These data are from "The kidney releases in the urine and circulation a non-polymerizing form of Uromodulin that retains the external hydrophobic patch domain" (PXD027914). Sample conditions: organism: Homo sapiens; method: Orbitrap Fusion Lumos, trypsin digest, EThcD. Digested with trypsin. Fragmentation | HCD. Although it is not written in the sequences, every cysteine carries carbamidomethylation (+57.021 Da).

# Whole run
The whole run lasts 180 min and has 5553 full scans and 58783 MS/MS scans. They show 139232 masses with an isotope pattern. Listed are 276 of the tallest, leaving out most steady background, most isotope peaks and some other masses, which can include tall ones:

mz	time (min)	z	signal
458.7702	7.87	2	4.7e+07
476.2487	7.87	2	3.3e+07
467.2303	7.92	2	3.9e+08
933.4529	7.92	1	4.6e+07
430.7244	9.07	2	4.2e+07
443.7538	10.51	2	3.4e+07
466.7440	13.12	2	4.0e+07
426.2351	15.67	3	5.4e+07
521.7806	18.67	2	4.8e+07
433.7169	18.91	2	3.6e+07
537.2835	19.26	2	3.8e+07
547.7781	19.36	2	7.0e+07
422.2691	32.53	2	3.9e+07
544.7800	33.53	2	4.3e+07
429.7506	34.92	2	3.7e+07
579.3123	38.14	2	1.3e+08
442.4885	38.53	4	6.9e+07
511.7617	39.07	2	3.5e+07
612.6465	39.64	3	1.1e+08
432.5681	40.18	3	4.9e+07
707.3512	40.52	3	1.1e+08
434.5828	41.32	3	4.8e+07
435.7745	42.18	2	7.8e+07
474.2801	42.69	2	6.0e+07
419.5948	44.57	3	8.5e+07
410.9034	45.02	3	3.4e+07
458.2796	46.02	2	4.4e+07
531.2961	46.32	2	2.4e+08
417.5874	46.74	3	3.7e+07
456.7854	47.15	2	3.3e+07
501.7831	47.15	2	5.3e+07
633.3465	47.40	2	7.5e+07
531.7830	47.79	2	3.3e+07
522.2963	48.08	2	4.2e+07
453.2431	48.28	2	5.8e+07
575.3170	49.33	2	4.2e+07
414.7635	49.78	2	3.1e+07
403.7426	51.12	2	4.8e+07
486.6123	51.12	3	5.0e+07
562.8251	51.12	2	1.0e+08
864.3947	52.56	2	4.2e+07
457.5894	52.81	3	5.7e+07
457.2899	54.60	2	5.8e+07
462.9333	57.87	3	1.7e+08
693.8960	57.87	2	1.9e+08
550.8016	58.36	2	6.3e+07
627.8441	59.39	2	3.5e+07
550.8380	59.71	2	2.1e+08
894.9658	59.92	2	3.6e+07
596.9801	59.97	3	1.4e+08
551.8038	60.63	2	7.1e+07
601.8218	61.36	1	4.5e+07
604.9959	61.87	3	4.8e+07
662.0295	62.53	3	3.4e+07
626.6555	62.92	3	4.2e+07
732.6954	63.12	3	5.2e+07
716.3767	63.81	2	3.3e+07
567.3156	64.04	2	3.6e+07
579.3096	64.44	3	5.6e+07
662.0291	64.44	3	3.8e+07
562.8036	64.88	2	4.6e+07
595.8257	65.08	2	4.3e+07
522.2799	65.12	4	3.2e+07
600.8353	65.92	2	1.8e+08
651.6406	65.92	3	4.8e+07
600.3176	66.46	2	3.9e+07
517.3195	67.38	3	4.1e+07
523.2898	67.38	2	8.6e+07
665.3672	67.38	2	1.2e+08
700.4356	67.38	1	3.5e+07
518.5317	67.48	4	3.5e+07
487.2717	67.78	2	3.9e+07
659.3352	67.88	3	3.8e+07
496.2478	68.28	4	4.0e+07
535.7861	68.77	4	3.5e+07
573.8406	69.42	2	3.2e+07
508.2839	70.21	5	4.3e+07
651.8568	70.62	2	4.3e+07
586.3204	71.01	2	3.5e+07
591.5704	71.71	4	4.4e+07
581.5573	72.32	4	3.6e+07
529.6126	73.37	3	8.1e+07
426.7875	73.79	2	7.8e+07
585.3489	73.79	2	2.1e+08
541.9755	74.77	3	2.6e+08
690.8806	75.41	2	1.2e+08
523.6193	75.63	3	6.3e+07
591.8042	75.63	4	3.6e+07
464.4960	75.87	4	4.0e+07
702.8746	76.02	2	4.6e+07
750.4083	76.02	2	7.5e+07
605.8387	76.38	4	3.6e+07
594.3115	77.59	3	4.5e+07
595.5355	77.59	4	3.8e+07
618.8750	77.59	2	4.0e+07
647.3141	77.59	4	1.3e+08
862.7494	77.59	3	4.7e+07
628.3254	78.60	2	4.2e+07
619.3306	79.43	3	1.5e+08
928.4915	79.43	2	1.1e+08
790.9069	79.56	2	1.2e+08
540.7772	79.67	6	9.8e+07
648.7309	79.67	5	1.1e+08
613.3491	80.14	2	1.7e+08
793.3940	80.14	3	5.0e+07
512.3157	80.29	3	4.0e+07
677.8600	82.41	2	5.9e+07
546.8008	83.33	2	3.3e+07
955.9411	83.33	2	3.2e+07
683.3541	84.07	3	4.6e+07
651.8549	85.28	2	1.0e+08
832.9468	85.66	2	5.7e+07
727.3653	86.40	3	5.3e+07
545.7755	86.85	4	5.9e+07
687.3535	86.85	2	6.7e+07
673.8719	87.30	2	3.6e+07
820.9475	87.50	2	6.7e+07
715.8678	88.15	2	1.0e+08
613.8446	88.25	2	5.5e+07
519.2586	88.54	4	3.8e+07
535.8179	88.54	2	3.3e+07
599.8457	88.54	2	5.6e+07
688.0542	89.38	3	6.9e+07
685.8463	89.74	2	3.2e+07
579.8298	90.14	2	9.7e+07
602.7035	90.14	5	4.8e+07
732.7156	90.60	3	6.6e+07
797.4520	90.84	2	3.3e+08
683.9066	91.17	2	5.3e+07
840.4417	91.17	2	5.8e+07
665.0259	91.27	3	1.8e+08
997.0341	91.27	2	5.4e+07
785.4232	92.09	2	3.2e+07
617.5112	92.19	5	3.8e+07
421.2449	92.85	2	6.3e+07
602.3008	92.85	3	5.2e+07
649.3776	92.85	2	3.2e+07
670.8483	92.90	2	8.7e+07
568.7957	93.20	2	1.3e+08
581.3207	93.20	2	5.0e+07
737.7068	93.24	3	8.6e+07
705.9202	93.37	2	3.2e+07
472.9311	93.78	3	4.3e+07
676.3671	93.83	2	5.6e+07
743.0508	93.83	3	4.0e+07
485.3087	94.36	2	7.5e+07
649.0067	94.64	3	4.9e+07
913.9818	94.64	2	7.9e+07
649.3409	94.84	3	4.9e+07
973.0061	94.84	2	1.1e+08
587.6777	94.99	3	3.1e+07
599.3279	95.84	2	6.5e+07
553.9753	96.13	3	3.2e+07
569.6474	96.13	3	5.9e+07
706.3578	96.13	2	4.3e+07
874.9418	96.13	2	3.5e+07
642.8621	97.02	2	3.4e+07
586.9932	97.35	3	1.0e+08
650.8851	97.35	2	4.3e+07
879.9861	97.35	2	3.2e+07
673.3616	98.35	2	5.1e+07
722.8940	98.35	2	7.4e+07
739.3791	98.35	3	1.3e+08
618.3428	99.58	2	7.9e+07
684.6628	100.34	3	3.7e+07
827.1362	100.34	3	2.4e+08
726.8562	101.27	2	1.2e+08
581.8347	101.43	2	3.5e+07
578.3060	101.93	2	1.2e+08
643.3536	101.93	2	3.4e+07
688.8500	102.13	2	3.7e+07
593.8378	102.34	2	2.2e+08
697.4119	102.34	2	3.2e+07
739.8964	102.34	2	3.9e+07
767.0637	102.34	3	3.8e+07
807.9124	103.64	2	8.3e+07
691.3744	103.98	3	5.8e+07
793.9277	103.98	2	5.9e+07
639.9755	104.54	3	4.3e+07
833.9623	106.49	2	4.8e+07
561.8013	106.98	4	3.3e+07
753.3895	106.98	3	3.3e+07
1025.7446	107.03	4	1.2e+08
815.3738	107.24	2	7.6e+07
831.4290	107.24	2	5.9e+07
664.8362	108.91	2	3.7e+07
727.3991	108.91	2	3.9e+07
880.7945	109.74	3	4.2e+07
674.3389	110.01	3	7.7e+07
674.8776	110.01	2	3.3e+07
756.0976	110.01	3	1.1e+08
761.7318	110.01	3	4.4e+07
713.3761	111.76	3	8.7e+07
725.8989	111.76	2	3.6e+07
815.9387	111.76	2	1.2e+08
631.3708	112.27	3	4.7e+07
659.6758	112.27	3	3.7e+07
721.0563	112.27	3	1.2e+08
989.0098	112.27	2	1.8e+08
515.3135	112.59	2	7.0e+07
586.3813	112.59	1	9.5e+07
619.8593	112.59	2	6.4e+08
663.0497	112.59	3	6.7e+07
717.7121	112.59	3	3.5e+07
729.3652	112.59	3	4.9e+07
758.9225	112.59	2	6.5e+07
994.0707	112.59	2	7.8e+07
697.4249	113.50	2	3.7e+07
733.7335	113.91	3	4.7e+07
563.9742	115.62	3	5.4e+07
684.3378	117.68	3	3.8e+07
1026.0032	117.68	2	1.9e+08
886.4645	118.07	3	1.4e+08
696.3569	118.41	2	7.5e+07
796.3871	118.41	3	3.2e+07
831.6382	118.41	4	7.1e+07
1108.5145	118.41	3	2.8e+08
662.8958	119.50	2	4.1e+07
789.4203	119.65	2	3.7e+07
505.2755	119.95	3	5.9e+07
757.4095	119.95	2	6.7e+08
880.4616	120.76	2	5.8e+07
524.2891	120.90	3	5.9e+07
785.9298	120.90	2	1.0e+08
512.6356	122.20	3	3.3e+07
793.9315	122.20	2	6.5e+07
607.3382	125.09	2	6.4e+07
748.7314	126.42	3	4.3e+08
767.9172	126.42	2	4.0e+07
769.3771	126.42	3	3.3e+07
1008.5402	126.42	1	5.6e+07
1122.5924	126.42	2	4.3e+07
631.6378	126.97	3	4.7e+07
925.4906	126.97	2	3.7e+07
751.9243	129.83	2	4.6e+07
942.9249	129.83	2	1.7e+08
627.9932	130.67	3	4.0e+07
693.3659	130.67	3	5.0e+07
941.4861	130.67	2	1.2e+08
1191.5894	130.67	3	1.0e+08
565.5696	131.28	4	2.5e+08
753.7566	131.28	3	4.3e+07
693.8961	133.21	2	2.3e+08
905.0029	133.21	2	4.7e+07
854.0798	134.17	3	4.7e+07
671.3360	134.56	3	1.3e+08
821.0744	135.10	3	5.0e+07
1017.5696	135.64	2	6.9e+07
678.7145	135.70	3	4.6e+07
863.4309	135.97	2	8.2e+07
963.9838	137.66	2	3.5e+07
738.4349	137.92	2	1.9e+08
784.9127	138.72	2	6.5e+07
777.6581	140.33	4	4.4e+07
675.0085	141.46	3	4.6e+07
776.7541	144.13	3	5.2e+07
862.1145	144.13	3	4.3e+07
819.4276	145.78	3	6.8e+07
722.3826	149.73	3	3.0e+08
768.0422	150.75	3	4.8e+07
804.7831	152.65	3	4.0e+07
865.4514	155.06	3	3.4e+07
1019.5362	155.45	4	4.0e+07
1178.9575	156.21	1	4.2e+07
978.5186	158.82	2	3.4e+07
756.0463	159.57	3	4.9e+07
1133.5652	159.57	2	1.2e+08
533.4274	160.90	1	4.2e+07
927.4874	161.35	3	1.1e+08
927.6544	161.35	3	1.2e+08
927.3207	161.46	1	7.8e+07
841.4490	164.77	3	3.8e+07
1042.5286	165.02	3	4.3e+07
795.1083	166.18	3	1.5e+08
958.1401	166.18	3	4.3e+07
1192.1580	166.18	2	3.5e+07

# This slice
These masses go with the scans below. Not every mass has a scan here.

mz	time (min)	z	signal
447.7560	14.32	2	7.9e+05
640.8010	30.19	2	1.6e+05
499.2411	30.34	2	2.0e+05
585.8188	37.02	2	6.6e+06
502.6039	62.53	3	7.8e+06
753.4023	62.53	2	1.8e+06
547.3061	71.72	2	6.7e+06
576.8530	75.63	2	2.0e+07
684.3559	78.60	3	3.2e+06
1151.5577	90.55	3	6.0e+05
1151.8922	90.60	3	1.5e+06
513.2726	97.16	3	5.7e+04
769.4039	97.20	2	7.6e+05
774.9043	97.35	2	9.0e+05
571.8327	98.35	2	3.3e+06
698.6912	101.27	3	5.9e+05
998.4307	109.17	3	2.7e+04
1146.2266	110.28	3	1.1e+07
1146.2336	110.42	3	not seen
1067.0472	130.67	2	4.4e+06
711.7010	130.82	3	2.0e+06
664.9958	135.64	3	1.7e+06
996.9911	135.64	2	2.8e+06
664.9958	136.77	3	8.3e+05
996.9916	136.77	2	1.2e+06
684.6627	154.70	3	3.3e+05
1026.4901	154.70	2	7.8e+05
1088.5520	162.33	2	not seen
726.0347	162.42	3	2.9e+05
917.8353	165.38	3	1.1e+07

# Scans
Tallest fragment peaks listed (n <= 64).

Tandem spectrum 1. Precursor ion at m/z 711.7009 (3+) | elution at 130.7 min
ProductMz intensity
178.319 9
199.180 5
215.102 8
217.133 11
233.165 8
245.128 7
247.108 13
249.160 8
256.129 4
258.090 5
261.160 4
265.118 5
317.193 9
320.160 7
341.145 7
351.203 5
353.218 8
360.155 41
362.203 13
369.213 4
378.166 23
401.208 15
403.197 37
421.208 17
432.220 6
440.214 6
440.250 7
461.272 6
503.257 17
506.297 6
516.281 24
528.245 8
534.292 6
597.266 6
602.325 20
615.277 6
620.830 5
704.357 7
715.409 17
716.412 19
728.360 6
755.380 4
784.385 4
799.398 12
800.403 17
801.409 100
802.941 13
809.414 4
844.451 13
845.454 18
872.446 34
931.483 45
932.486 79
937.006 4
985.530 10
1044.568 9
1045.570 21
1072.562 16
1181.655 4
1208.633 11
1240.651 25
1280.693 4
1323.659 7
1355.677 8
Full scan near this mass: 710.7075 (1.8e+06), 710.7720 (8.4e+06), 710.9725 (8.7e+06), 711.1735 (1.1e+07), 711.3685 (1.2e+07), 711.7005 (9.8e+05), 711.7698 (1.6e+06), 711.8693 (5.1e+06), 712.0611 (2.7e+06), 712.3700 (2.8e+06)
Call: GVYTIPFDPASLAPNEVSQK
Chance of being right: 0.99
Matched peaks:
- internal PAS, 256.129
- b3, 320.160
- internal PNE, 341.145
- internal PFD, 360.155
- y3, 362.203
- internal PASL, 369.213
- y7++, 401.208
- b4-H2O, 403.197
- b4, 421.208
- internal PNEV, 440.214
- internal PASLA, 440.250
- y4, 461.272
- a5, 506.297
- b5-H2O, 516.281
- internal PFDPA, 528.245
- b5, 534.292
- internal PFDPAS, 615.277
- y12++, 620.830
- y6, 704.357
- y7-NH3, 784.385
- y15++, 800.403
- y7, 801.409
- y8, 872.446
- y9, 985.530
- y10, 1072.562
- y12, 1240.651
- y13, 1355.677
Probable co-eluting peptide: VDYLSELVADAAR (2+, m/z 711.37): b2 215.102, y3 317.193, b3 378.166, y4 432.220, y5 503.257, y6 602.325, y7 715.409, y8 844.451, y9 931.483, y10 1044.568

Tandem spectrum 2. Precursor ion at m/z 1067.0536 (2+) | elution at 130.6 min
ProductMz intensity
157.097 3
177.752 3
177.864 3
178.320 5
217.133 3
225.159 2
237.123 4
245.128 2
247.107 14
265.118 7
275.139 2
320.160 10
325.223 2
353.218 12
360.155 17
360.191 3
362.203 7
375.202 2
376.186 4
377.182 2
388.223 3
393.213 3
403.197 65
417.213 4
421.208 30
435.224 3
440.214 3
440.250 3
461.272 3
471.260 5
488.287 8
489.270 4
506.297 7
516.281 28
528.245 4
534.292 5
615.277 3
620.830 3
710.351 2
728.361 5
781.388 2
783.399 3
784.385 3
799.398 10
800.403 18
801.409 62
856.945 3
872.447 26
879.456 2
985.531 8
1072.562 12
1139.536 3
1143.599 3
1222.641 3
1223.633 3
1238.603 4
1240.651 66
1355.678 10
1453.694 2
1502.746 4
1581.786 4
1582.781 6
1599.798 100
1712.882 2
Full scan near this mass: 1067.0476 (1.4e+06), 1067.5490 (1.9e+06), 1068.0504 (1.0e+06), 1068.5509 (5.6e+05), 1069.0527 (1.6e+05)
Same neutral mass as scan 1, at another charge and at about the same time. Shared peaks include that scan's y7, y8, y9, y10, y12, y12++, y13 and y15++.
Call: GVYTIPFDPASLAPNEVSQK
Chance of being right: 0.90
Matched peaks:
- b2, 157.097
- internal PF-CO, 217.133
- internal YT-CO, 237.123
- internal PF, 245.128
- internal YT-H2O, 247.107
- internal YT, 265.118
- b3, 320.160
- internal PFD, 360.155
- y3, 362.203
- a4, 393.213
- b4-H2O, 403.197
- b4, 421.208
- internal PNEV, 440.214
- internal PASLA, 440.250
- y4, 461.272
- a5, 506.297
- b5-H2O, 516.281
- internal PFDPA, 528.245
- b5, 534.292
- internal PFDPAS, 615.277
- y12++, 620.830
- y7-H2O, 783.399
- y7-NH3, 784.385
- y15++, 800.403
- y7, 801.409
- y16++, 856.945
- y8, 872.447
- y9, 985.531
- y10, 1072.562
- y11, 1143.599
- y12-H2O, 1222.641
- y12-NH3, 1223.633
- y12, 1240.651
- y13, 1355.678
- y14, 1502.746
- y15-H2O, 1581.786
- y15-NH3, 1582.781
- y15, 1599.798
- y16, 1712.882

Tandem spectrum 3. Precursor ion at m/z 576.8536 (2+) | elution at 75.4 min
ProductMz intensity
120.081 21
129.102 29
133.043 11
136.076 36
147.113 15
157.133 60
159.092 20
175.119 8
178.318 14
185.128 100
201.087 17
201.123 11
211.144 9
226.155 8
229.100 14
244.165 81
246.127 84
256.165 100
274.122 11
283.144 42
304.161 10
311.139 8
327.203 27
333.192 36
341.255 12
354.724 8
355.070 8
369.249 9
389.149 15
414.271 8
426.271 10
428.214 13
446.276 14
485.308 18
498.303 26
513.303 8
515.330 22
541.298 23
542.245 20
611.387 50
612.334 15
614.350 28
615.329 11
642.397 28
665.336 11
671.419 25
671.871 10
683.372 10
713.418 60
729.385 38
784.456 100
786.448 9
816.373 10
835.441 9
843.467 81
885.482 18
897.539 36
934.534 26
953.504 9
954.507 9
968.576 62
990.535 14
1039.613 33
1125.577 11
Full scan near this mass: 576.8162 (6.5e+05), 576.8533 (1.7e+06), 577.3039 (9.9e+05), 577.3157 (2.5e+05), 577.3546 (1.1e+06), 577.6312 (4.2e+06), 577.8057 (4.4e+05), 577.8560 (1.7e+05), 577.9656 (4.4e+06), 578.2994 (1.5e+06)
Call: IAALAVEAGIPK
Chance of being right: 0.75
Other possibilities: LAALAVEAGIPK 0.25
Mass alone cannot separate the I and L versions.
Matched peaks (top candidate):
- y1-H2O, 129.102
- y1, 147.113
- a2, 157.133
- b2, 185.128
- internal EA, 201.087
- internal IP, 211.144
- y2-H2O, 226.155
- y2, 244.165
- b3, 256.165
- internal AALA, 327.203
- a4, 341.255
- b4, 369.249
- y4, 414.271
- y5, 485.308
- y6, 614.350
- y7, 713.418
- y8, 784.456
- y9, 897.539
- y10, 968.576
- y11, 1039.613

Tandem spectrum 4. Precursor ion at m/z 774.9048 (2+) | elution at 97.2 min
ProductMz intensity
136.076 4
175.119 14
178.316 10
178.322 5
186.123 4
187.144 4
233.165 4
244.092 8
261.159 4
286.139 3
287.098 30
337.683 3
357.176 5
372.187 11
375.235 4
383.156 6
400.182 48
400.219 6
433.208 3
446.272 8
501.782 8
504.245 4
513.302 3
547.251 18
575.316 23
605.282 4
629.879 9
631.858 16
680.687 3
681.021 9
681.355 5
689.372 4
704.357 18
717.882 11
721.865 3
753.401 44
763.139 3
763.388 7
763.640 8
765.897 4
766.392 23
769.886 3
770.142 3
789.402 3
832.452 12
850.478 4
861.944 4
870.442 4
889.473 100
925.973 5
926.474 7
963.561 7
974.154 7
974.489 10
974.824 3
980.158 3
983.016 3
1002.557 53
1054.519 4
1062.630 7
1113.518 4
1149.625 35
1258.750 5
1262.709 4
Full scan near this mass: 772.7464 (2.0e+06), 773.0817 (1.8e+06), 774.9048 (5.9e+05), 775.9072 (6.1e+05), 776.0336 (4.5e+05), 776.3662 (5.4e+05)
Call: [Carbamyl]-AGDLFIGKEEASLR
Chance of being right: 0.90
Matched peaks:
- y1, 175.119
- internal GK, 186.123
- internal LF-CO, 233.165
- internal LF, 261.159
- internal GDL, 286.139
- b3, 287.098
- a4, 372.187
- y3, 375.235
- b4, 400.182
- internal GDLF, 433.208
- y4, 446.272
- y9++, 501.782
- b5, 547.251
- y5, 575.316
- y11++, 631.858
- y12++, 689.372
- y6, 704.357
- y13++, 717.882
- prec-H2O++, 765.897
- prec-NH3++, 766.392
- y7, 832.452
- y8, 889.473
- b9, 974.489
- y9, 1002.557
- y10, 1149.625
- y11, 1262.709

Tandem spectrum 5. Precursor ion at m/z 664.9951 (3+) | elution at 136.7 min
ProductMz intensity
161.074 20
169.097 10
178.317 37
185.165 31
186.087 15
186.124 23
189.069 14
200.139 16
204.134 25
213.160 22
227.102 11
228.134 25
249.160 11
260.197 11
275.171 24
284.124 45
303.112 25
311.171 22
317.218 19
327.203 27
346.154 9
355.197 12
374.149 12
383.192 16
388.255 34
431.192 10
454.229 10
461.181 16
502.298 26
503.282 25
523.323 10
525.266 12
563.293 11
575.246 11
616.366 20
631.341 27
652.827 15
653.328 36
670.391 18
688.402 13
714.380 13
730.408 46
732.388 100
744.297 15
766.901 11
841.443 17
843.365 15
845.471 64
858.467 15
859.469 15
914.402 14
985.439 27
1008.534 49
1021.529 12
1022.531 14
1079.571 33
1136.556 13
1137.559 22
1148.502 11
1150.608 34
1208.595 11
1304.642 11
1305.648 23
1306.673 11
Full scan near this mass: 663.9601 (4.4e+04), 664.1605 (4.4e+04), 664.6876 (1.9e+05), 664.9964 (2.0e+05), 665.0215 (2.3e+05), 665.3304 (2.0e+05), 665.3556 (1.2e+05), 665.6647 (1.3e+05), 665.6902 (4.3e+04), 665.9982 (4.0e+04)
Call: GMNASPEGVAAYLTENAGKL
Chance of being right: 0.99
Matched peaks:
- a2, 161.074
- internal NA, 186.087
- internal GK, 186.124
- b2, 189.069
- internal PE, 227.102
- internal GVA, 228.134
- y2, 260.197
- internal PEG, 284.124
- b3, 303.112
- y3, 317.218
- a4, 346.154
- b4, 374.149
- internal PEGV, 383.192
- y4, 388.255
- internal PEGVA, 454.229
- b5, 461.181
- y5, 502.298
- internal PEGVAA, 525.266
- y6, 631.341
- y7-H2O, 714.380
- y7, 732.388
- b8, 744.297
- y15++, 766.901
- b9, 843.365
- y8, 845.471
- b10, 914.402
- b11, 985.439
- y9, 1008.534
- y10, 1079.571
- b12, 1148.502
- y11, 1150.608
Probable co-eluting peptide: VLNLTFPADYQNLDLAGK (3+, m/z 664.69): y2 204.134, b2 213.160, y3 275.171, b3 327.203, y5 503.282, y6 616.366, b6 688.402, y7 730.408, y8 858.467, y9 1021.529, y10 1136.556, y12 1304.642

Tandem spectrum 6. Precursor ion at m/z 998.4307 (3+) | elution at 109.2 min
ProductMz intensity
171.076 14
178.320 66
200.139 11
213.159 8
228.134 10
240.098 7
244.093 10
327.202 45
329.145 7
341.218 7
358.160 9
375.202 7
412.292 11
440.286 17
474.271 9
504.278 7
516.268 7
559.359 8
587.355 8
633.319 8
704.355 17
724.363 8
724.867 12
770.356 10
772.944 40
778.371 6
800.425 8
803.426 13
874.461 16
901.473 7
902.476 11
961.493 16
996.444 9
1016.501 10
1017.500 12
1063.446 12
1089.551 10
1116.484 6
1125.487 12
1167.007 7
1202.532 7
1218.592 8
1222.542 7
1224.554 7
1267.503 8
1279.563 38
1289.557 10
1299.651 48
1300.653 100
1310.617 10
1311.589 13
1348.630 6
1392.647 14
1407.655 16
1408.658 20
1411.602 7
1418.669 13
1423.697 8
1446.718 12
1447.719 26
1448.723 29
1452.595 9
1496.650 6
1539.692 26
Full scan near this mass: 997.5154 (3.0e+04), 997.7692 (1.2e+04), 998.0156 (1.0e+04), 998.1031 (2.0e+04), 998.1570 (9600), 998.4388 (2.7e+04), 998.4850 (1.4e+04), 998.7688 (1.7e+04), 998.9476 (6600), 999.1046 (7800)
Call: unassigned

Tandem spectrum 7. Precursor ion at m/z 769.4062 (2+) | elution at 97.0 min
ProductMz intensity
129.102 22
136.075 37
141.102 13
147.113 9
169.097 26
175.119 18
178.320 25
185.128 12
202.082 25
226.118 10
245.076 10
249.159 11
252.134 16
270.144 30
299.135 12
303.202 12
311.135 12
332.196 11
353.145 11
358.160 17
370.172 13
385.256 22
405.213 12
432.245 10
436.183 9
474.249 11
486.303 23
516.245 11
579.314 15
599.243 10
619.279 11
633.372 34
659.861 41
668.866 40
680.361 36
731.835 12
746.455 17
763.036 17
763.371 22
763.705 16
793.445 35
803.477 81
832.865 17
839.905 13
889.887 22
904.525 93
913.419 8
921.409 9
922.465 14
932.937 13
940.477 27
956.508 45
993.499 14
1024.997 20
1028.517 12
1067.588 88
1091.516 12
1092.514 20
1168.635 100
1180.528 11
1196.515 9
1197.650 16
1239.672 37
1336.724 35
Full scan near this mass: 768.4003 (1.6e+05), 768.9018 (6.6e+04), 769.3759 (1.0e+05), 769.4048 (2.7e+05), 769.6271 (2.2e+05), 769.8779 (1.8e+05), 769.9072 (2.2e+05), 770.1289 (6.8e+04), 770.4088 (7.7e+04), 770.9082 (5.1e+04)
Call: SNPATYTGLFTPIR
Chance of being right: 0.99
Matched peaks:
- Y immonium, 136.075
- internal PA-CO, 141.102
- internal PA, 169.097
- y1, 175.119
- b2, 202.082
- internal PAT-H2O, 252.134
- internal PAT, 270.144
- b3, 299.135
- b4-NH3, 353.145
- b4, 370.172
- y3, 385.256
- y4, 486.303
- y5, 633.372
- y12-H2O++, 659.861
- y12++, 668.866
- y6, 746.455
- y7, 803.477
- y8, 904.525
- y9, 1067.588
- y10, 1168.635
- y11, 1239.672
- y12, 1336.724
Probable co-eluting peptide: KEFNKDGM[Oxidation]DVGPQSDNVQLYITFEGVK (4+, m/z 769.38): y1 147.113, y3 303.202, b3 405.213, y4 432.245, y5 579.314, y6 680.361, y7 793.445, y8 956.508, b10 1180.528, y10 1197.650

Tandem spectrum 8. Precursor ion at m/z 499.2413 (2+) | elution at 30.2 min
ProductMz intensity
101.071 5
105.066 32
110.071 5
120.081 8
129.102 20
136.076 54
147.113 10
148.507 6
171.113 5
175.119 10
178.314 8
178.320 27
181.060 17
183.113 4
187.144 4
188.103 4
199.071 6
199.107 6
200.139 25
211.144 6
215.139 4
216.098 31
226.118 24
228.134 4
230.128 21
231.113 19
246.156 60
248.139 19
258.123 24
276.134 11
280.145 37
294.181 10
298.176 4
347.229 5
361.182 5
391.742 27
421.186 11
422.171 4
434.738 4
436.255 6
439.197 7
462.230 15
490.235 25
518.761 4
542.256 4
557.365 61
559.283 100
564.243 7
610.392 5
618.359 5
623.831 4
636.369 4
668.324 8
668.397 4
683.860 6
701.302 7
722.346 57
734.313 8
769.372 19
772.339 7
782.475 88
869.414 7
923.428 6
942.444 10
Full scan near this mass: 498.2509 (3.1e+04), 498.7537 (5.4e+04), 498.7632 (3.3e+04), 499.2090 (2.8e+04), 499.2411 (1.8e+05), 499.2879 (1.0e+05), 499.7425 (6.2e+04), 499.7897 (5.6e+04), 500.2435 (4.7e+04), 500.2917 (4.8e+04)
Call: QFYPTDAR
Chance of being right: 0.99
Matched peaks:
- a1, 101.071
- F immonium, 120.081
- Y immonium, 136.076
- internal PT-CO, 171.113
- y1, 175.119
- internal PT, 199.107
- y2, 246.156
- a2, 248.139
- b2-H2O, 258.123
- b2, 276.134
- y5++, 280.145
- y3, 361.182
- b3-H2O, 421.186
- b3-NH3, 422.171
- b3, 439.197
- y4, 462.230
- prec-H2O++, 490.235
- y5-NH3, 542.256
- y5, 559.283
- y6, 722.346
- b6-H2O, 734.313
- y7, 869.414
Probable co-eluting peptide: KPTLLGLAHECQK (3+, m/z 498.94): y1 147.113, y4 564.243, b6 610.392, y5 701.302, y6 772.339, y8 942.444

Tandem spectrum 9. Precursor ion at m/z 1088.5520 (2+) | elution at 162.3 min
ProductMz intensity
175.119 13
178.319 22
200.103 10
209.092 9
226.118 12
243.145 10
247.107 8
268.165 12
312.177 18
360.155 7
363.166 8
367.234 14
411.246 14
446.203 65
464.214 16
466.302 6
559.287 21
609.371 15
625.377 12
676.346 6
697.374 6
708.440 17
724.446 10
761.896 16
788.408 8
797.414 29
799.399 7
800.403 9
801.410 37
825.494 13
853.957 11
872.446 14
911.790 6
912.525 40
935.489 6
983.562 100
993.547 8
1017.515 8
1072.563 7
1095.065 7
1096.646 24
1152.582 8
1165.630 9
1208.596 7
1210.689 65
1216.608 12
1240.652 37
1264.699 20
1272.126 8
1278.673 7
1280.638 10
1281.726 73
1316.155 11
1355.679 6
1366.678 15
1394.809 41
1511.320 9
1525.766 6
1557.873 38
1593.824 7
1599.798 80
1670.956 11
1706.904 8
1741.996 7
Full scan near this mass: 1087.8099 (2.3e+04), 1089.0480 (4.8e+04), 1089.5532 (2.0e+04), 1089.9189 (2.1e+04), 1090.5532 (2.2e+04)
Call: [Carbamyl]-GVYTIPFDPASLAPNEVSQK
Chance of being right: 0.35
Matched peaks:
- b2, 200.103
- internal PFD, 360.155
- b3, 363.166
- b4-H2O, 446.203
- b4, 464.214
- b5-H2O, 559.287
- y15++, 800.403
- y7, 801.410
- y8, 872.446
- y10, 1072.563
- y12, 1240.652
- y13, 1355.679
- y15, 1599.798

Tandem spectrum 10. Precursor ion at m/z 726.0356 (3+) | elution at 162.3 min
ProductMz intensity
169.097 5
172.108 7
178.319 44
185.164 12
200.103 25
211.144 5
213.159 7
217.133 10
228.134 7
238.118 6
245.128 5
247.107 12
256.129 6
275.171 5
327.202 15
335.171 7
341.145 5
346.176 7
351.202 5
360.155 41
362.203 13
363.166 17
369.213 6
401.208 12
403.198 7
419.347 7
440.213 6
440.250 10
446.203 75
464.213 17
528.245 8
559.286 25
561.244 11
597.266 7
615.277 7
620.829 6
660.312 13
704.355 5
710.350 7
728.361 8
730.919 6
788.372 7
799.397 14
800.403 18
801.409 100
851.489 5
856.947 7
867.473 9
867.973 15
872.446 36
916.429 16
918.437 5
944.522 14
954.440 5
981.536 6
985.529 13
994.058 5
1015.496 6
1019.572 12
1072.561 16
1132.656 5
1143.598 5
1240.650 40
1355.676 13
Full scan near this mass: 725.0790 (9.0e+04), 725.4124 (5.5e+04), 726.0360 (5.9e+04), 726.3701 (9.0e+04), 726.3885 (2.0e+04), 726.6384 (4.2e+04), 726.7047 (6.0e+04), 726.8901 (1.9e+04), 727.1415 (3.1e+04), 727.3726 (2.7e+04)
Compared with scan 2, this peptide measures about 42.99 Da heavier. Recurring here: scan 2's y9, y10, y11, y12, y12++, y13, y15++ and y16++.
Call: [Carbamyl]-GVYTIPFDPASLAPNEVSQK
Chance of being right: 0.85
Matched peaks:
- internal PA, 169.097
- a2, 172.108
- b2, 200.103
- internal IP, 211.144
- internal PF-CO, 217.133
- internal PAS-H2O, 238.118
- internal PF, 245.128
- internal PAS, 256.129
- y2, 275.171
- a3, 335.171
- internal PNE, 341.145
- internal PFD, 360.155
- y3, 362.203
- b3, 363.166
- internal PASL, 369.213
- y7++, 401.208
- internal PNEV, 440.213
- internal PASLA, 440.250
- b4-H2O, 446.203
- b4, 464.213
- internal PFDPA, 528.245
- b5-H2O, 559.286
- internal PFDPAS, 615.277
- y12++, 620.829
- y6, 704.355
- y15++, 800.403
- y7, 801.409
- y16++, 856.947
- y8, 872.446
- b8-H2O, 918.437
- y9, 985.529
- b9-H2O, 1015.496
- y10, 1072.561
- y11, 1143.598
- y12, 1240.650
- y13, 1355.676

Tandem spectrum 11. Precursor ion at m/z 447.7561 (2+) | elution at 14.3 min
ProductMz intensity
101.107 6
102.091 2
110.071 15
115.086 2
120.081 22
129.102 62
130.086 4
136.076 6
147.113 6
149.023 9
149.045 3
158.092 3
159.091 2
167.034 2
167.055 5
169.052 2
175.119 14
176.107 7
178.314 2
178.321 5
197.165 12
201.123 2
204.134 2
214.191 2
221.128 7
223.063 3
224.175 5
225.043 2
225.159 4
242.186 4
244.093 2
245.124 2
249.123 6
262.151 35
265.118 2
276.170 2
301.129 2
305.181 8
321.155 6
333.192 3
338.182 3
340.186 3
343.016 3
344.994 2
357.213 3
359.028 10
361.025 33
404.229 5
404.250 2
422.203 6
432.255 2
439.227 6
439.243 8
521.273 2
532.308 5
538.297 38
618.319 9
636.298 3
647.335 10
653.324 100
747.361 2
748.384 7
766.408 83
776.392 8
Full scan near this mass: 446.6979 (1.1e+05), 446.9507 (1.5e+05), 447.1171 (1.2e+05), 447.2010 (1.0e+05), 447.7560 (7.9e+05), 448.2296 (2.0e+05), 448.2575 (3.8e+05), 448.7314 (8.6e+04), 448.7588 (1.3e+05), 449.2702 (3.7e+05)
Call: KLDVTYR
Chance of being right: 0.99
Matched peaks:
- a1, 101.107
- Y immonium, 136.076
- y1-NH3, 158.092
- y1, 175.119
- internal VT, 201.123
- a2, 214.191
- b2-H2O, 224.175
- b2-NH3, 225.159
- b2, 242.186
- internal TY, 265.118
- y2-NH3, 321.155
- y2, 338.182
- b3-NH3, 340.186
- b3, 357.213
- y3-NH3, 422.203
- y3, 439.227
- prec-NH3++, 439.243
- y4-NH3, 521.273
- y4, 538.297
- y5-NH3, 636.298
- y5, 653.324
- y6, 766.408

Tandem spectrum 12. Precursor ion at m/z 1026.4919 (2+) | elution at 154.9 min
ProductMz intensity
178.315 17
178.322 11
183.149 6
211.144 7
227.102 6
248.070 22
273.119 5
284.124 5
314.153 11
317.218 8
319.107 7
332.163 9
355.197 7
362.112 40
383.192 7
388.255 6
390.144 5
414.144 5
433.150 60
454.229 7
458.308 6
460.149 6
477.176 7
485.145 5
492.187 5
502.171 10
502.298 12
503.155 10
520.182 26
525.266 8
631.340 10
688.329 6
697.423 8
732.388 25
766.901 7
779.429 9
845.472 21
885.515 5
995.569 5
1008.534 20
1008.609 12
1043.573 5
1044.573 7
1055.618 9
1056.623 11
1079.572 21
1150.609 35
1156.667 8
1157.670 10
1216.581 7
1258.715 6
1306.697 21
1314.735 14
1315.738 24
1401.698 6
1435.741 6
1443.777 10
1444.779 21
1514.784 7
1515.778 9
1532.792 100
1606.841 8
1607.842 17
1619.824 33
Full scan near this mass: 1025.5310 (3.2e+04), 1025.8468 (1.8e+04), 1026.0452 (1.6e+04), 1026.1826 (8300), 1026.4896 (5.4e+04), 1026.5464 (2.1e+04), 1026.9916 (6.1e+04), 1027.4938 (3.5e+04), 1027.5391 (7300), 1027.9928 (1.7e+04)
Compared with scan 5, the neutral mass is about 59.01 Da heavier. Shared peaks include that scan's y5, y6, y7, y8, y9, y10, y11 and y15++. Shifted by that mass: that scan's b2 to 248.070, b3 to 362.112, b4 to 433.150, b5 to 520.182.
Call: [Carbamyl]-GM[Oxidation]NASPEGVAAYLTENAGKL
Chance of being right: 0.90
Matched peaks:
- internal PE, 227.102
- b2, 248.070
- internal NAS, 273.119
- internal PEG, 284.124
- y3, 317.218
- b3, 362.112
- internal PEGV, 383.192
- y4, 388.255
- b4, 433.150
- internal PEGVA, 454.229
- a5, 492.187
- b5-H2O, 502.171
- y5, 502.298
- b5-NH3, 503.155
- b5, 520.182
- internal PEGVAA, 525.266
- y6, 631.340
- y7, 732.388
- y15++, 766.901
- y8, 845.472
- y9, 1008.534
- y10, 1079.572
- y11, 1150.609
- y13, 1306.697
- y14, 1435.741
- y15-H2O, 1514.784
- y15-NH3, 1515.778
- y15, 1532.792
- y16, 1619.824

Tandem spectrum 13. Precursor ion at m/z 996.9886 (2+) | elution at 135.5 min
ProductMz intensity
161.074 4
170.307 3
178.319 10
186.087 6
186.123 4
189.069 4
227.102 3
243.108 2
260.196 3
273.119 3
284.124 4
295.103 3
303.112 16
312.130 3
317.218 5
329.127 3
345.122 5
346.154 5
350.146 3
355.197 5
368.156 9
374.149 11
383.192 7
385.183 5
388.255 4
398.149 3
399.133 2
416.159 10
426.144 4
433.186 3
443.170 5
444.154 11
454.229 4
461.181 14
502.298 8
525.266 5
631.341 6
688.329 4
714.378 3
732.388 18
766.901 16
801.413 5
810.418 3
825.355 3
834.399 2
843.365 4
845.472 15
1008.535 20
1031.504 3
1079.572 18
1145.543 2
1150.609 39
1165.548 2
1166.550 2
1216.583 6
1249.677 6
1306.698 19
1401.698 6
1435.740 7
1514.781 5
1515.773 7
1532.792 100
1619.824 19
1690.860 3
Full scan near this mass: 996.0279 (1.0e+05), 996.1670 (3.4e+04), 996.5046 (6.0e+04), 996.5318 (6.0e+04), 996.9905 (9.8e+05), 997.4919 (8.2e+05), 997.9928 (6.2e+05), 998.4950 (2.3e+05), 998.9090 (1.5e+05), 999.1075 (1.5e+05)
The same neutral mass as scan 5, in a different charge state. The peaks in common include scan 5's y5, y6, y7, y8, y9, y10, y11 and y15++.
Call: GMNASPEGVAAYLTENAGKL
Chance of being right: 0.99
Matched peaks:
- a2, 161.074
- internal NA, 186.087
- internal GK, 186.123
- b2, 189.069
- internal PE, 227.102
- internal NAG, 243.108
- y2, 260.196
- internal NAS, 273.119
- internal PEG, 284.124
- b3, 303.112
- y3, 317.218
- a4, 346.154
- b4, 374.149
- internal PEGV, 383.192
- y4, 388.255
- a5, 433.186
- b5-H2O, 443.170
- b5-NH3, 444.154
- internal PEGVA, 454.229
- b5, 461.181
- y5, 502.298
- internal PEGVAA, 525.266
- y6, 631.341
- y7-H2O, 714.378
- y7, 732.388
- y15++, 766.901
- y16-H2O++, 801.413
- y16++, 810.418
- b9-H2O, 825.355
- b9, 843.365
- y8, 845.472
- y9, 1008.535
- y10, 1079.572
- y11, 1150.609
- y12, 1249.677
- y13, 1306.698
- y14, 1435.740
- y15-H2O, 1514.781
- y15-NH3, 1515.773
- y15, 1532.792
- y16, 1619.824
- y17, 1690.860

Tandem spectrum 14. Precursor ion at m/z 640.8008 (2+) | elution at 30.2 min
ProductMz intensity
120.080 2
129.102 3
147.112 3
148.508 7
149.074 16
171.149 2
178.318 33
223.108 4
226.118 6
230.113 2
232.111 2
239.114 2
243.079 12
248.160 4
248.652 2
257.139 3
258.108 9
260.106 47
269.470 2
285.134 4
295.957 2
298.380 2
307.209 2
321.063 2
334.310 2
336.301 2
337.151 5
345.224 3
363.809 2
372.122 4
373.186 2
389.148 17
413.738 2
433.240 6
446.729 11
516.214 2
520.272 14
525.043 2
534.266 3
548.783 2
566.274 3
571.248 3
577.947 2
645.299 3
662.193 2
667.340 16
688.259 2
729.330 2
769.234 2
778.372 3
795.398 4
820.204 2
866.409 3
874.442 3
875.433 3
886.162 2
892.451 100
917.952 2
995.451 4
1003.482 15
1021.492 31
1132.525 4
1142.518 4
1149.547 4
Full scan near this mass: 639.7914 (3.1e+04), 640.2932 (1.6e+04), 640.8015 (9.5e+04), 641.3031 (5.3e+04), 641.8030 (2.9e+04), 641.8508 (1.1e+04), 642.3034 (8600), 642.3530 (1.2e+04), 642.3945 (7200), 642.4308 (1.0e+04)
Call: MQEPQFSGQTK
Chance of being right: 0.99
Matched peaks:
- F immonium, 120.080
- y1-H2O, 129.102
- y1, 147.112
- internal PQ, 226.118
- internal QT, 230.113
- a2, 232.111
- b2-NH3, 243.079
- y2, 248.160
- internal QE, 258.108
- b2, 260.106
- b3-NH3, 372.122
- internal PQF, 373.186
- b3, 389.148
- y4, 433.240
- y8++, 446.729
- y5, 520.272
- y10-H2O++, 566.274
- internal PQFSGQ, 645.299
- y6, 667.340
- y7-NH3, 778.372
- y7, 795.398
- y8-H2O, 874.442
- y8, 892.451
- y9-H2O, 1003.482
- y9, 1021.492
- y10-NH3, 1132.525
- y10, 1149.547

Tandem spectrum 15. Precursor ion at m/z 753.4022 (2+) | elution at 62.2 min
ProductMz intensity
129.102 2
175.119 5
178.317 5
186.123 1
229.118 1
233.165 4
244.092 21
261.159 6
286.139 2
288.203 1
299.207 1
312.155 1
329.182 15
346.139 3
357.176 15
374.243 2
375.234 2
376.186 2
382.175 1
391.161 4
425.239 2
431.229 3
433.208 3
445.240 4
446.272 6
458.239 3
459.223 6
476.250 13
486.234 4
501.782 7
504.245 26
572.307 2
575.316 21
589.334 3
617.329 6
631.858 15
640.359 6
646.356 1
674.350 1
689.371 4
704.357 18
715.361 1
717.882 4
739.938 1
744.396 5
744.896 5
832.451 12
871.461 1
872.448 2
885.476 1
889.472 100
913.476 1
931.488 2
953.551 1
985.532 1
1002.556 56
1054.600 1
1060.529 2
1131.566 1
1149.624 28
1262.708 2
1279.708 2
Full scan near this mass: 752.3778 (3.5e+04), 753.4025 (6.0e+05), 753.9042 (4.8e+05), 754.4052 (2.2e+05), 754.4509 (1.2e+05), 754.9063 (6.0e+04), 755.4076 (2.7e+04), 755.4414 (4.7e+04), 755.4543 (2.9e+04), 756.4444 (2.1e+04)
Relative to scan 4, this peptide measures about 43.01 Da lighter. Shared peaks include scan 4's y8, y9, y9++, y10, y11, y11++, y12++ and y13++. Moved by the same mass: that scan's b3 to 244.092, b4 to 357.176, b5 to 504.245, b9 to 931.488.
Call: AGDLFIGKEEASLR
Chance of being right: 0.99
Matched peaks:
- y1, 175.119
- internal GK, 186.123
- internal DL, 229.118
- internal LF-CO, 233.165
- b3, 244.092
- internal LF, 261.159
- internal GDL, 286.139
- y2, 288.203
- internal IGK, 299.207
- a4, 329.182
- b4, 357.176
- internal LFI, 374.243
- y3, 375.234
- internal DLF, 376.186
- internal GDLF, 433.208
- y8++, 445.240
- y4, 446.272
- a5, 476.250
- b5-H2O, 486.234
- y9++, 501.782
- b5, 504.245
- y5, 575.316
- a6, 589.334
- b6, 617.329
- y11++, 631.858
- a7, 646.356
- b7, 674.350
- y12++, 689.371
- y6, 704.357
- y13++, 717.882
- prec-H2O++, 744.396
- prec-H2O++ 13C, 744.896
- y7, 832.451
- y8-H2O, 871.461
- y8-NH3, 872.448
- y8, 889.472
- b9-H2O, 913.476
- b9, 931.488
- y9-NH3, 985.532
- y9, 1002.556
- b10, 1060.529
- b11, 1131.566
- y10, 1149.624
- y11, 1262.708

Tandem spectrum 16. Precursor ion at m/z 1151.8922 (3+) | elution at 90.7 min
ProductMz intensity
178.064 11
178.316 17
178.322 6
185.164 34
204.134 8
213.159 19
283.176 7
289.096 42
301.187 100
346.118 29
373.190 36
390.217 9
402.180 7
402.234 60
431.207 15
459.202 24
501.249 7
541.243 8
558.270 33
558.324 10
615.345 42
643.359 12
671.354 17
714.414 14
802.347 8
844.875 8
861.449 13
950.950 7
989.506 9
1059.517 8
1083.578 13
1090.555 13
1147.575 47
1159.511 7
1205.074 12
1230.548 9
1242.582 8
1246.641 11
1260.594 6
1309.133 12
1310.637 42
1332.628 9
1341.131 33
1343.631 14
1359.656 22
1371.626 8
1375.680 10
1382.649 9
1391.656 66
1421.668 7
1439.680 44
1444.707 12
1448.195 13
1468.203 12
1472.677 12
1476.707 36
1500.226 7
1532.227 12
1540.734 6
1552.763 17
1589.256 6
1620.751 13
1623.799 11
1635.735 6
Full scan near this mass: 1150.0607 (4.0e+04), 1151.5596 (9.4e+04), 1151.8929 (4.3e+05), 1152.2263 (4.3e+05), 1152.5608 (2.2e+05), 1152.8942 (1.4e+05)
Call: VICQGITGSQGSFHTQQAIEYGTQM[Oxidation]VGGVTPGK picked at isotope +1
Chance of being right: 0.50
Other possibilities: VICQGITGSQGSFHTQQALEYGTQM[Oxidation]VGGVTPGK picked at isotope +1 0.50
Mass alone cannot separate the I and L versions.
Matched peaks (top candidate):
- a2, 185.164
- y2, 204.134
- b2, 213.159
- y3-H2O, 283.176
- internal CQ, 289.096
- y3, 301.187
- internal CQG, 346.118
- b3, 373.190
- internal ICQ, 402.180
- y4, 402.234
- internal ICQG, 459.202
- b4, 501.249
- b5-NH3, 541.243
- b5, 558.270
- y6, 558.324
- y7, 615.345
- a6, 643.359
- b6, 671.354
- y8, 714.414
- y9, 861.449
- b18++, 950.950
- y10, 989.506
- y20++, 1059.517
- y12-CH4SO, 1083.578
- y11, 1090.555
- y12, 1147.575
- y23++, 1205.074
- y13-CH4SO, 1246.641
- y24-NH3++, 1260.594
- y26-CH4SO++, 1309.133
- y13, 1310.637
- y26-NH3++, 1332.628
- y26++, 1341.131
- y27-CH4SO++, 1359.656
- y14-CH4SO, 1375.680
- y27-H2O++, 1382.649
- y27++, 1391.656
- y14-H2O, 1421.668
- y14, 1439.680
- y29-NH3++, 1468.203
- y30-NH3++, 1532.227
- y30++, 1540.734
- y15, 1552.763
- y31++, 1620.751
- y16, 1623.799

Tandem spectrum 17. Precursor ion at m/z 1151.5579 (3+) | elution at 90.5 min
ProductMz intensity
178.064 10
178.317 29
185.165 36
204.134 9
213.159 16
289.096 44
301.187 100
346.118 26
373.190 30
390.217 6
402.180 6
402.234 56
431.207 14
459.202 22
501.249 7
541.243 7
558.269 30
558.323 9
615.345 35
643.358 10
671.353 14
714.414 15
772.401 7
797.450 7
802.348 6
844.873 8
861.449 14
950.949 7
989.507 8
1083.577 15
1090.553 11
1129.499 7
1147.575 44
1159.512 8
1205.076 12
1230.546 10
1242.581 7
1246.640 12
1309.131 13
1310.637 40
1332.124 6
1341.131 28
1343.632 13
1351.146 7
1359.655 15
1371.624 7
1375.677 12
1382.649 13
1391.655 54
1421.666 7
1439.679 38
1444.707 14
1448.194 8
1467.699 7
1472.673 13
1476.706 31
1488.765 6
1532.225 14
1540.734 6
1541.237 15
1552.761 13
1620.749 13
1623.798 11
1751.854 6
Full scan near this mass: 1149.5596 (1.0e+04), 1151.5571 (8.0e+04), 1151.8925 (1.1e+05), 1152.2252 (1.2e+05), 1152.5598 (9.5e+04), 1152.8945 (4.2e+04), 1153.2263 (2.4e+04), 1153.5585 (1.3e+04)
Call: VICQGITGSQGSFHTQQAIEYGTQM[Oxidation]VGGVTPGK
Chance of being right: 0.50
Other possibilities: VICQGITGSQGSFHTQQALEYGTQM[Oxidation]VGGVTPGK 0.50
Mass alone cannot separate the I and L versions.
Matched peaks (top candidate):
- a2, 185.165
- y2, 204.134
- b2, 213.159
- internal CQ, 289.096
- y3, 301.187
- internal CQG, 346.118
- b3, 373.190
- internal ICQ, 402.180
- y4, 402.234
- internal ICQG, 459.202
- b4, 501.249
- b5-NH3, 541.243
- b5, 558.269
- y6, 558.323
- y7, 615.345
- a6, 643.358
- b6, 671.353
- y8, 714.414
- b7, 772.401
- y9-CH4SO, 797.450
- y9, 861.449
- b18++, 950.949
- y10, 989.507
- y12-CH4SO, 1083.577
- y11, 1090.553
- y12, 1147.575
- y23++, 1205.076
- y13-CH4SO, 1246.640
- y26-CH4SO++, 1309.131
- y13, 1310.637
- y26-H2O++, 1332.124
- y26++, 1341.131
- y27-CH4SO++, 1359.655
- y14-CH4SO, 1375.677
- y27-H2O++, 1382.649
- y27++, 1391.655
- y14-H2O, 1421.666
- y14, 1439.679
- y15-CH4SO, 1488.765
- y30-NH3++, 1532.225
- y30++, 1540.734
- y30++ 13C, 1541.237
- y15, 1552.761
- y31++, 1620.749
- y16, 1623.798
- y17, 1751.854

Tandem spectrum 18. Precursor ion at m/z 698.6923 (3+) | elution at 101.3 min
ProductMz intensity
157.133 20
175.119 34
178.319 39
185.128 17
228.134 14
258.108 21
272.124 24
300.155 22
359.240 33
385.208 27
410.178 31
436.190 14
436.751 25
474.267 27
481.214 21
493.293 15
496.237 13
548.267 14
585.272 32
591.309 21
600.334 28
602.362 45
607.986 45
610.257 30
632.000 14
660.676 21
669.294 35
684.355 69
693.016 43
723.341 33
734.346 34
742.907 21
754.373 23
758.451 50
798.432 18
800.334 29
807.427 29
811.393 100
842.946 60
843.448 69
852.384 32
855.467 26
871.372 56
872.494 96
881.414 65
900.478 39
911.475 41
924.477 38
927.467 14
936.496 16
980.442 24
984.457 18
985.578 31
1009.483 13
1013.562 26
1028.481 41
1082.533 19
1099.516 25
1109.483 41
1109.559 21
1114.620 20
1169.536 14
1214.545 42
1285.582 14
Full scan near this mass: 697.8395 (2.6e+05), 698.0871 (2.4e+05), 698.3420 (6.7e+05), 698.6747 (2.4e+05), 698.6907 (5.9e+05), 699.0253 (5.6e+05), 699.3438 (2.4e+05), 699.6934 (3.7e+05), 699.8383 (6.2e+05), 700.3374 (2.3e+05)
Call: [Carbamyl]-ASAHAEIEQELNGVKDALR
Chance of being right: 0.50
Matched peaks:
- internal AL-CO, 157.133
- y1, 175.119
- internal AL, 185.128
- internal LN, 228.134
- internal EQ, 258.108
- internal DAL, 300.155
- y3, 359.240
- b4, 410.178
- y8++, 436.751
- y4, 474.267
- b5, 481.214
- y9++, 493.293
- y5, 602.362
- y16+++, 607.986
- b6, 610.257
- y18+++, 660.676
- prec-NH3+++, 693.016
- b7, 723.341
- y13++, 742.907
- y7, 758.451
- y14++, 807.427
- y15++, 842.946
- y15++ 13C, 843.448
- b8, 852.384
- y8-NH3, 855.467
- y8, 872.494
- y16++, 911.475
- b9, 980.442
- y9, 985.578
- b10, 1109.483
- y10, 1114.620

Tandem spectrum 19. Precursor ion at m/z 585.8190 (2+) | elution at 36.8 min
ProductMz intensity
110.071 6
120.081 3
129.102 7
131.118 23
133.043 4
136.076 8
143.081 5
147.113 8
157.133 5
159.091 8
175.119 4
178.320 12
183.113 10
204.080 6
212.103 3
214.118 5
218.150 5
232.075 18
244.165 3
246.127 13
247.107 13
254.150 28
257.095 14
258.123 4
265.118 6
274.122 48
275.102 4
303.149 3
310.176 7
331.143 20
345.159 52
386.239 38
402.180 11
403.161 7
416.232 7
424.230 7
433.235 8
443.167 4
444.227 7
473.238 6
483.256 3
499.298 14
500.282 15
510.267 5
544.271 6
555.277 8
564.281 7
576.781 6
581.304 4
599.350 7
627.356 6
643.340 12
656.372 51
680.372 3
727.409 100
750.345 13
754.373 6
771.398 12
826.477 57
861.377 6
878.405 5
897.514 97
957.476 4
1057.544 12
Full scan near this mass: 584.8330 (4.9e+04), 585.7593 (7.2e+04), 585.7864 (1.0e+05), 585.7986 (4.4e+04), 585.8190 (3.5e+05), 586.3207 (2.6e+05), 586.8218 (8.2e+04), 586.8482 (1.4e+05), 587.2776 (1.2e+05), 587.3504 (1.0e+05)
Call: ICAVAGVNPAAK
Chance of being right: 0.99
Matched peaks:
- y1-H2O, 129.102
- C(cam) immonium, 133.043
- y1, 147.113
- internal CA-CO, 204.080
- internal NP, 212.103
- y2, 218.150
- internal CA, 232.075
- a2, 246.127
- b2, 274.122
- internal CAV, 331.143
- b3, 345.159
- y4, 386.239
- internal CAVA, 402.180
- a4, 416.232
- b4, 444.227
- y5-NH3, 483.256
- y5, 500.282
- y6, 599.350
- y7, 656.372
- y8, 727.409
- y9, 826.477
- y10, 897.514
- y11, 1057.544
Probable co-eluting peptide: AAAWQVADNPK (2+, m/z 585.80): b2 143.081, b3 214.118, y2 244.165, y4 473.238, y5 544.271, y6 643.340, y7 771.398, y8 957.476

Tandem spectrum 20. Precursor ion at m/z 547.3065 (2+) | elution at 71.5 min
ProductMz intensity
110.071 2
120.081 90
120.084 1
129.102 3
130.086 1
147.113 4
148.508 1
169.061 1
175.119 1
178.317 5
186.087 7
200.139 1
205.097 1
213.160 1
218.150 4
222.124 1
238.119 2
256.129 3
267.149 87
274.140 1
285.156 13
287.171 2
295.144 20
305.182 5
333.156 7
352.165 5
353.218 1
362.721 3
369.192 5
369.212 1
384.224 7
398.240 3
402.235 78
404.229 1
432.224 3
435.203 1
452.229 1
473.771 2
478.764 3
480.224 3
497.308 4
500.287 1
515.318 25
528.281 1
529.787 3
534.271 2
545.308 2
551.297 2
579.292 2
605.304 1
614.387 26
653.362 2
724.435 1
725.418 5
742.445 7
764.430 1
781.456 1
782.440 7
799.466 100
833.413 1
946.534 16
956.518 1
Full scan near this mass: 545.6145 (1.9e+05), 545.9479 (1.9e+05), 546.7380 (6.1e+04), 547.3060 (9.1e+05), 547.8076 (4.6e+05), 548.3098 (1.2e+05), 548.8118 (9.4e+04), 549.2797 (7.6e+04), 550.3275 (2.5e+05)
Call: FFGQVLPSAK
Chance of being right: 0.99
Matched peaks:
- F immonium, 120.081
- y1-H2O, 129.102
- y1-NH3, 130.086
- y1, 147.113
- internal GQ, 186.087
- y2-H2O, 200.139
- internal FG, 205.097
- internal VL, 213.160
- y2, 218.150
- internal PSA-H2O, 238.119
- internal PSA, 256.129
- a2, 267.149
- internal GQV, 285.156
- y3-H2O, 287.171
- b2, 295.144
- y3, 305.182
- internal FGQ, 333.156
- b3, 352.165
- y7-H2O++, 362.721
- internal LPSA, 369.212
- y4-H2O, 384.224
- internal GQVL, 398.240
- y4, 402.235
- internal FGQV, 432.224
- a4, 452.229
- y9++, 473.771
- b4, 480.224
- y5-H2O, 497.308
- y5, 515.318
- a5, 551.297
- b5, 579.292
- y6, 614.387
- y7-H2O, 724.435
- y7-NH3, 725.418
- y7, 742.445
- y8-H2O, 781.456
- y8-NH3, 782.440
- y8, 799.466
- y9, 946.534

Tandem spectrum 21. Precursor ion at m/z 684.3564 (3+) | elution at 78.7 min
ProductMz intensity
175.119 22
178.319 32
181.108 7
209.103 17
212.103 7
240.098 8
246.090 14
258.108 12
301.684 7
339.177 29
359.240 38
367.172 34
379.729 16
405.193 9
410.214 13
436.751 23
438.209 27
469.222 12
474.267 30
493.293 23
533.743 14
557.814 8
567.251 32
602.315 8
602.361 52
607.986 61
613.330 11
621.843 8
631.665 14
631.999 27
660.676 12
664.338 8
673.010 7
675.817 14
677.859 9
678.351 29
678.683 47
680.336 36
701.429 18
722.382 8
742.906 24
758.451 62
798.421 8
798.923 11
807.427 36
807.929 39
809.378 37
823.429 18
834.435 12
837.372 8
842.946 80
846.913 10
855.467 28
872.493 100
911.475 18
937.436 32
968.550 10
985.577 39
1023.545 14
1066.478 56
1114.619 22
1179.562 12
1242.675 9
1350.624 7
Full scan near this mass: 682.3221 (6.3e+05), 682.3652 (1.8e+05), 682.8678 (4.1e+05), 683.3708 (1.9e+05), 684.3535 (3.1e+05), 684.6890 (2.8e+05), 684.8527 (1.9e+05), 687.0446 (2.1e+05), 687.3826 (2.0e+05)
Call: ASAHAEIEQELNGVKDALR
Chance of being right: 0.99
Matched peaks:
- y1, 175.119
- internal AH-CO, 181.108
- internal AH, 209.103
- b3-H2O, 212.103
- internal EQ-H2O, 240.098
- internal EQ, 258.108
- y5++, 301.684
- a4, 339.177
- y3, 359.240
- b4, 367.172
- y7++, 379.729
- b8++, 405.193
- a5, 410.214
- y8++, 436.751
- b5, 438.209
- b9++, 469.222
- y4, 474.267
- y9++, 493.293
- b10++, 533.743
- y10++, 557.814
- b6, 567.251
- y5, 602.361
- y16+++, 607.986
- y11-NH3++, 613.330
- y11++, 621.843
- y17+++, 631.665
- y17+++ 13C, 631.999
- y18+++, 660.676
- b13++, 675.817
- prec-H2O+++, 678.351
- prec-NH3+++, 678.683
- b7, 680.336
- y6, 701.429
- y13++, 742.906
- y7, 758.451
- y14-H2O++, 798.421
- y14-H2O++ 13C, 798.923
- y14++, 807.427
- y14++ 13C, 807.929
- b8, 809.378
- y15-NH3++, 834.435
- y15++, 842.946
- b16++, 846.913
- y8-NH3, 855.467
- y8, 872.493
- y16++, 911.475
- b9, 937.436
- y9-NH3, 968.550
- y9, 985.577
- b10, 1066.478
- y10, 1114.619
- b11, 1179.562
- y11, 1242.675
- b13, 1350.624

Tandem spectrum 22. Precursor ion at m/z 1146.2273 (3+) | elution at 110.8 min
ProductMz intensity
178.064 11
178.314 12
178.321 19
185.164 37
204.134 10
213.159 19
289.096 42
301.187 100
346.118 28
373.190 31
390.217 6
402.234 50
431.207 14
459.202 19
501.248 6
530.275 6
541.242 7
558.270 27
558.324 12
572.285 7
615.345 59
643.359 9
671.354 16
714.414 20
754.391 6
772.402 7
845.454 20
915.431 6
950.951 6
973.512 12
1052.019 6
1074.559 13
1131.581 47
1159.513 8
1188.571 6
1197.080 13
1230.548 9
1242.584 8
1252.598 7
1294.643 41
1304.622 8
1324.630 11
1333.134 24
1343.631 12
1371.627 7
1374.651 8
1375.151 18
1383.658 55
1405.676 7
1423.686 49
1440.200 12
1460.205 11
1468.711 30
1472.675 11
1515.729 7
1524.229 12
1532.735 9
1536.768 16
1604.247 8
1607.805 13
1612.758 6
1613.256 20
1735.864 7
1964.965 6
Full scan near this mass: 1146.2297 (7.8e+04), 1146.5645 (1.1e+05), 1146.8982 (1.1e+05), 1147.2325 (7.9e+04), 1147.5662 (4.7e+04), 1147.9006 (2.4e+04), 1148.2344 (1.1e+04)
Call: VICQGITGSQGSFHTQQAIEYGTQMVGGVTPGK
Chance of being right: 0.50
Other possibilities: VICQGITGSQGSFHTQQALEYGTQMVGGVTPGK 0.50
Mass alone cannot separate the I and L versions.
Matched peaks (top candidate):
- a2, 185.164
- y2, 204.134
- b2, 213.159
- internal CQ, 289.096
- y3, 301.187
- internal CQG, 346.118
- b3, 373.190
- y4, 402.234
- internal ICQG, 459.202
- b4, 501.248
- a5, 530.275
- b5-NH3, 541.242
- b5, 558.270
- y6, 558.324
- y7, 615.345
- a6, 643.359
- b6, 671.354
- y8, 714.414
- b7-H2O, 754.391
- b7, 772.402
- y9, 845.454
- b17++, 915.431
- b18++, 950.951
- y10, 973.512
- y11, 1074.559
- y12, 1131.581
- b12, 1188.571
- y23++, 1197.080
- y24-NH3++, 1252.598
- y13, 1294.643
- y25++, 1304.622
- y26-NH3++, 1324.630
- y26++, 1333.134
- y27-H2O++, 1374.651
- y27-NH3++, 1375.151
- y27++, 1383.658
- y14-H2O, 1405.676
- y14, 1423.686
- y29-NH3++, 1460.205
- y30-NH3++, 1524.229
- y30++, 1532.735
- y15, 1536.768
- y31-NH3++, 1604.247
- y16, 1607.805
- y31++, 1612.758
- y31++ 13C, 1613.256
- y17, 1735.864
- y19, 1964.965

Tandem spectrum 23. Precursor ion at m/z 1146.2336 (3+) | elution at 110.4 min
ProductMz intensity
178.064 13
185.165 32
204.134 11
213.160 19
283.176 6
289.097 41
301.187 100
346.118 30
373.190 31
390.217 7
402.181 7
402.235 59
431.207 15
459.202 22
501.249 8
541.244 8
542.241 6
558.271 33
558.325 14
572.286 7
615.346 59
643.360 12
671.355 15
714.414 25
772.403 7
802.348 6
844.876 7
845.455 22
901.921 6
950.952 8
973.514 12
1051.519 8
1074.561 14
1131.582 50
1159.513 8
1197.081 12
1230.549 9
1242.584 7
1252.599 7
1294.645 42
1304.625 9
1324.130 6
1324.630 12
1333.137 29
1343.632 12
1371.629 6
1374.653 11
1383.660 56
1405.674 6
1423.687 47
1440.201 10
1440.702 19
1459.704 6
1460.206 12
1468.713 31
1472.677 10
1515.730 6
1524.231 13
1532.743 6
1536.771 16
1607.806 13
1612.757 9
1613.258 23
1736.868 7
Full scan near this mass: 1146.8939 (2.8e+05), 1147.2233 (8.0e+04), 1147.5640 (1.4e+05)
Call: VICQGITGSQGSFHTQQAIEYGTQMVGGVTPGK
Chance of being right: 0.45
Other possibilities: VICQGITGSQGSFHTQQALEYGTQMVGGVTPGK 0.45
Mass alone cannot separate the I and L versions.
Matched peaks (top candidate):
- a2, 185.165
- y2, 204.134
- b2, 213.160
- y3-H2O, 283.176
- internal CQ, 289.097
- y3, 301.187
- internal CQG, 346.118
- b3, 373.190
- internal ICQ, 402.181
- y4, 402.235
- internal ICQG, 459.202
- b4, 501.249
- b5-NH3, 541.244
- b5, 558.271
- y6, 558.325
- y7, 615.346
- a6, 643.360
- b6, 671.355
- y8, 714.414
- b7, 772.403
- y9, 845.455
- b18++, 950.952
- y10, 973.514
- y20++, 1051.519
- y11, 1074.561
- y12, 1131.582
- y23++, 1197.081
- y24-NH3++, 1252.599
- y13, 1294.645
- y25++, 1304.625
- y26-H2O++, 1324.130
- y26-NH3++, 1324.630
- y26++, 1333.137
- y27-H2O++, 1374.653
- y27++, 1383.660
- y14-H2O, 1405.674
- y14, 1423.687
- y29-NH3++, 1460.206
- y30-NH3++, 1524.231
- y30++, 1532.743
- y15, 1536.771
- y16, 1607.806
- y31++, 1612.757
- y31++ 13C, 1613.258

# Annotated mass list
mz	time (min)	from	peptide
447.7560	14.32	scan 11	KLDVTYR
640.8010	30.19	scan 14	MQEPQFSGQTK
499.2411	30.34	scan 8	QFYPTDAR
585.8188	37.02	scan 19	ICAVAGVNPAAK
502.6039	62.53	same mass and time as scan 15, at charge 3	AGDLFIGKEEASLR
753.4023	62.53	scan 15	AGDLFIGKEEASLR
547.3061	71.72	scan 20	FFGQVLPSAK
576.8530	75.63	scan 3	IAALAVEAGIPK (I or L uncertain)
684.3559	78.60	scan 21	ASAHAEIEQELNGVKDALR
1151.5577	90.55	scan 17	VICQGITGSQGSFHTQQAIEYGTQM[Oxidation]VGGVTPGK (I or L uncertain)
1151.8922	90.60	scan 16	VICQGITGSQGSFHTQQAIEYGTQM[Oxidation]VGGVTPGK picked at isotope +1 (I or L uncertain)
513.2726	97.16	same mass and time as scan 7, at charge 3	SNPATYTGLFTPIR
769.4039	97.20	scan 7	SNPATYTGLFTPIR
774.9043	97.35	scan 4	[Carbamyl]-AGDLFIGKEEASLR
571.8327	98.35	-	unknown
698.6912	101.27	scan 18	[Carbamyl]-ASAHAEIEQELNGVKDALR (uncertain)
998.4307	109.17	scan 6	unknown
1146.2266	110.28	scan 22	VICQGITGSQGSFHTQQAIEYGTQMVGGVTPGK (I or L uncertain)
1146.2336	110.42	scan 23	VICQGITGSQGSFHTQQAIEYGTQMVGGVTPGK (I or L uncertain)
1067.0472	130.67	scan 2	GVYTIPFDPASLAPNEVSQK
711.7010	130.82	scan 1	GVYTIPFDPASLAPNEVSQK
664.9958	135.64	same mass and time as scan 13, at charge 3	GMNASPEGVAAYLTENAGKL
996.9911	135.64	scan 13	GMNASPEGVAAYLTENAGKL
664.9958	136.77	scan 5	GMNASPEGVAAYLTENAGKL
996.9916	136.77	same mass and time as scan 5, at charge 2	GMNASPEGVAAYLTENAGKL
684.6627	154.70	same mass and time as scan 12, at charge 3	[Carbamyl]-GM[Oxidation]NASPEGVAAYLTENAGKL
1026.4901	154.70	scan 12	[Carbamyl]-GM[Oxidation]NASPEGVAAYLTENAGKL
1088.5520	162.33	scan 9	[Carbamyl]-GVYTIPFDPASLAPNEVSQK (only a guess)
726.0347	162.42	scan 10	[Carbamyl]-GVYTIPFDPASLAPNEVSQK
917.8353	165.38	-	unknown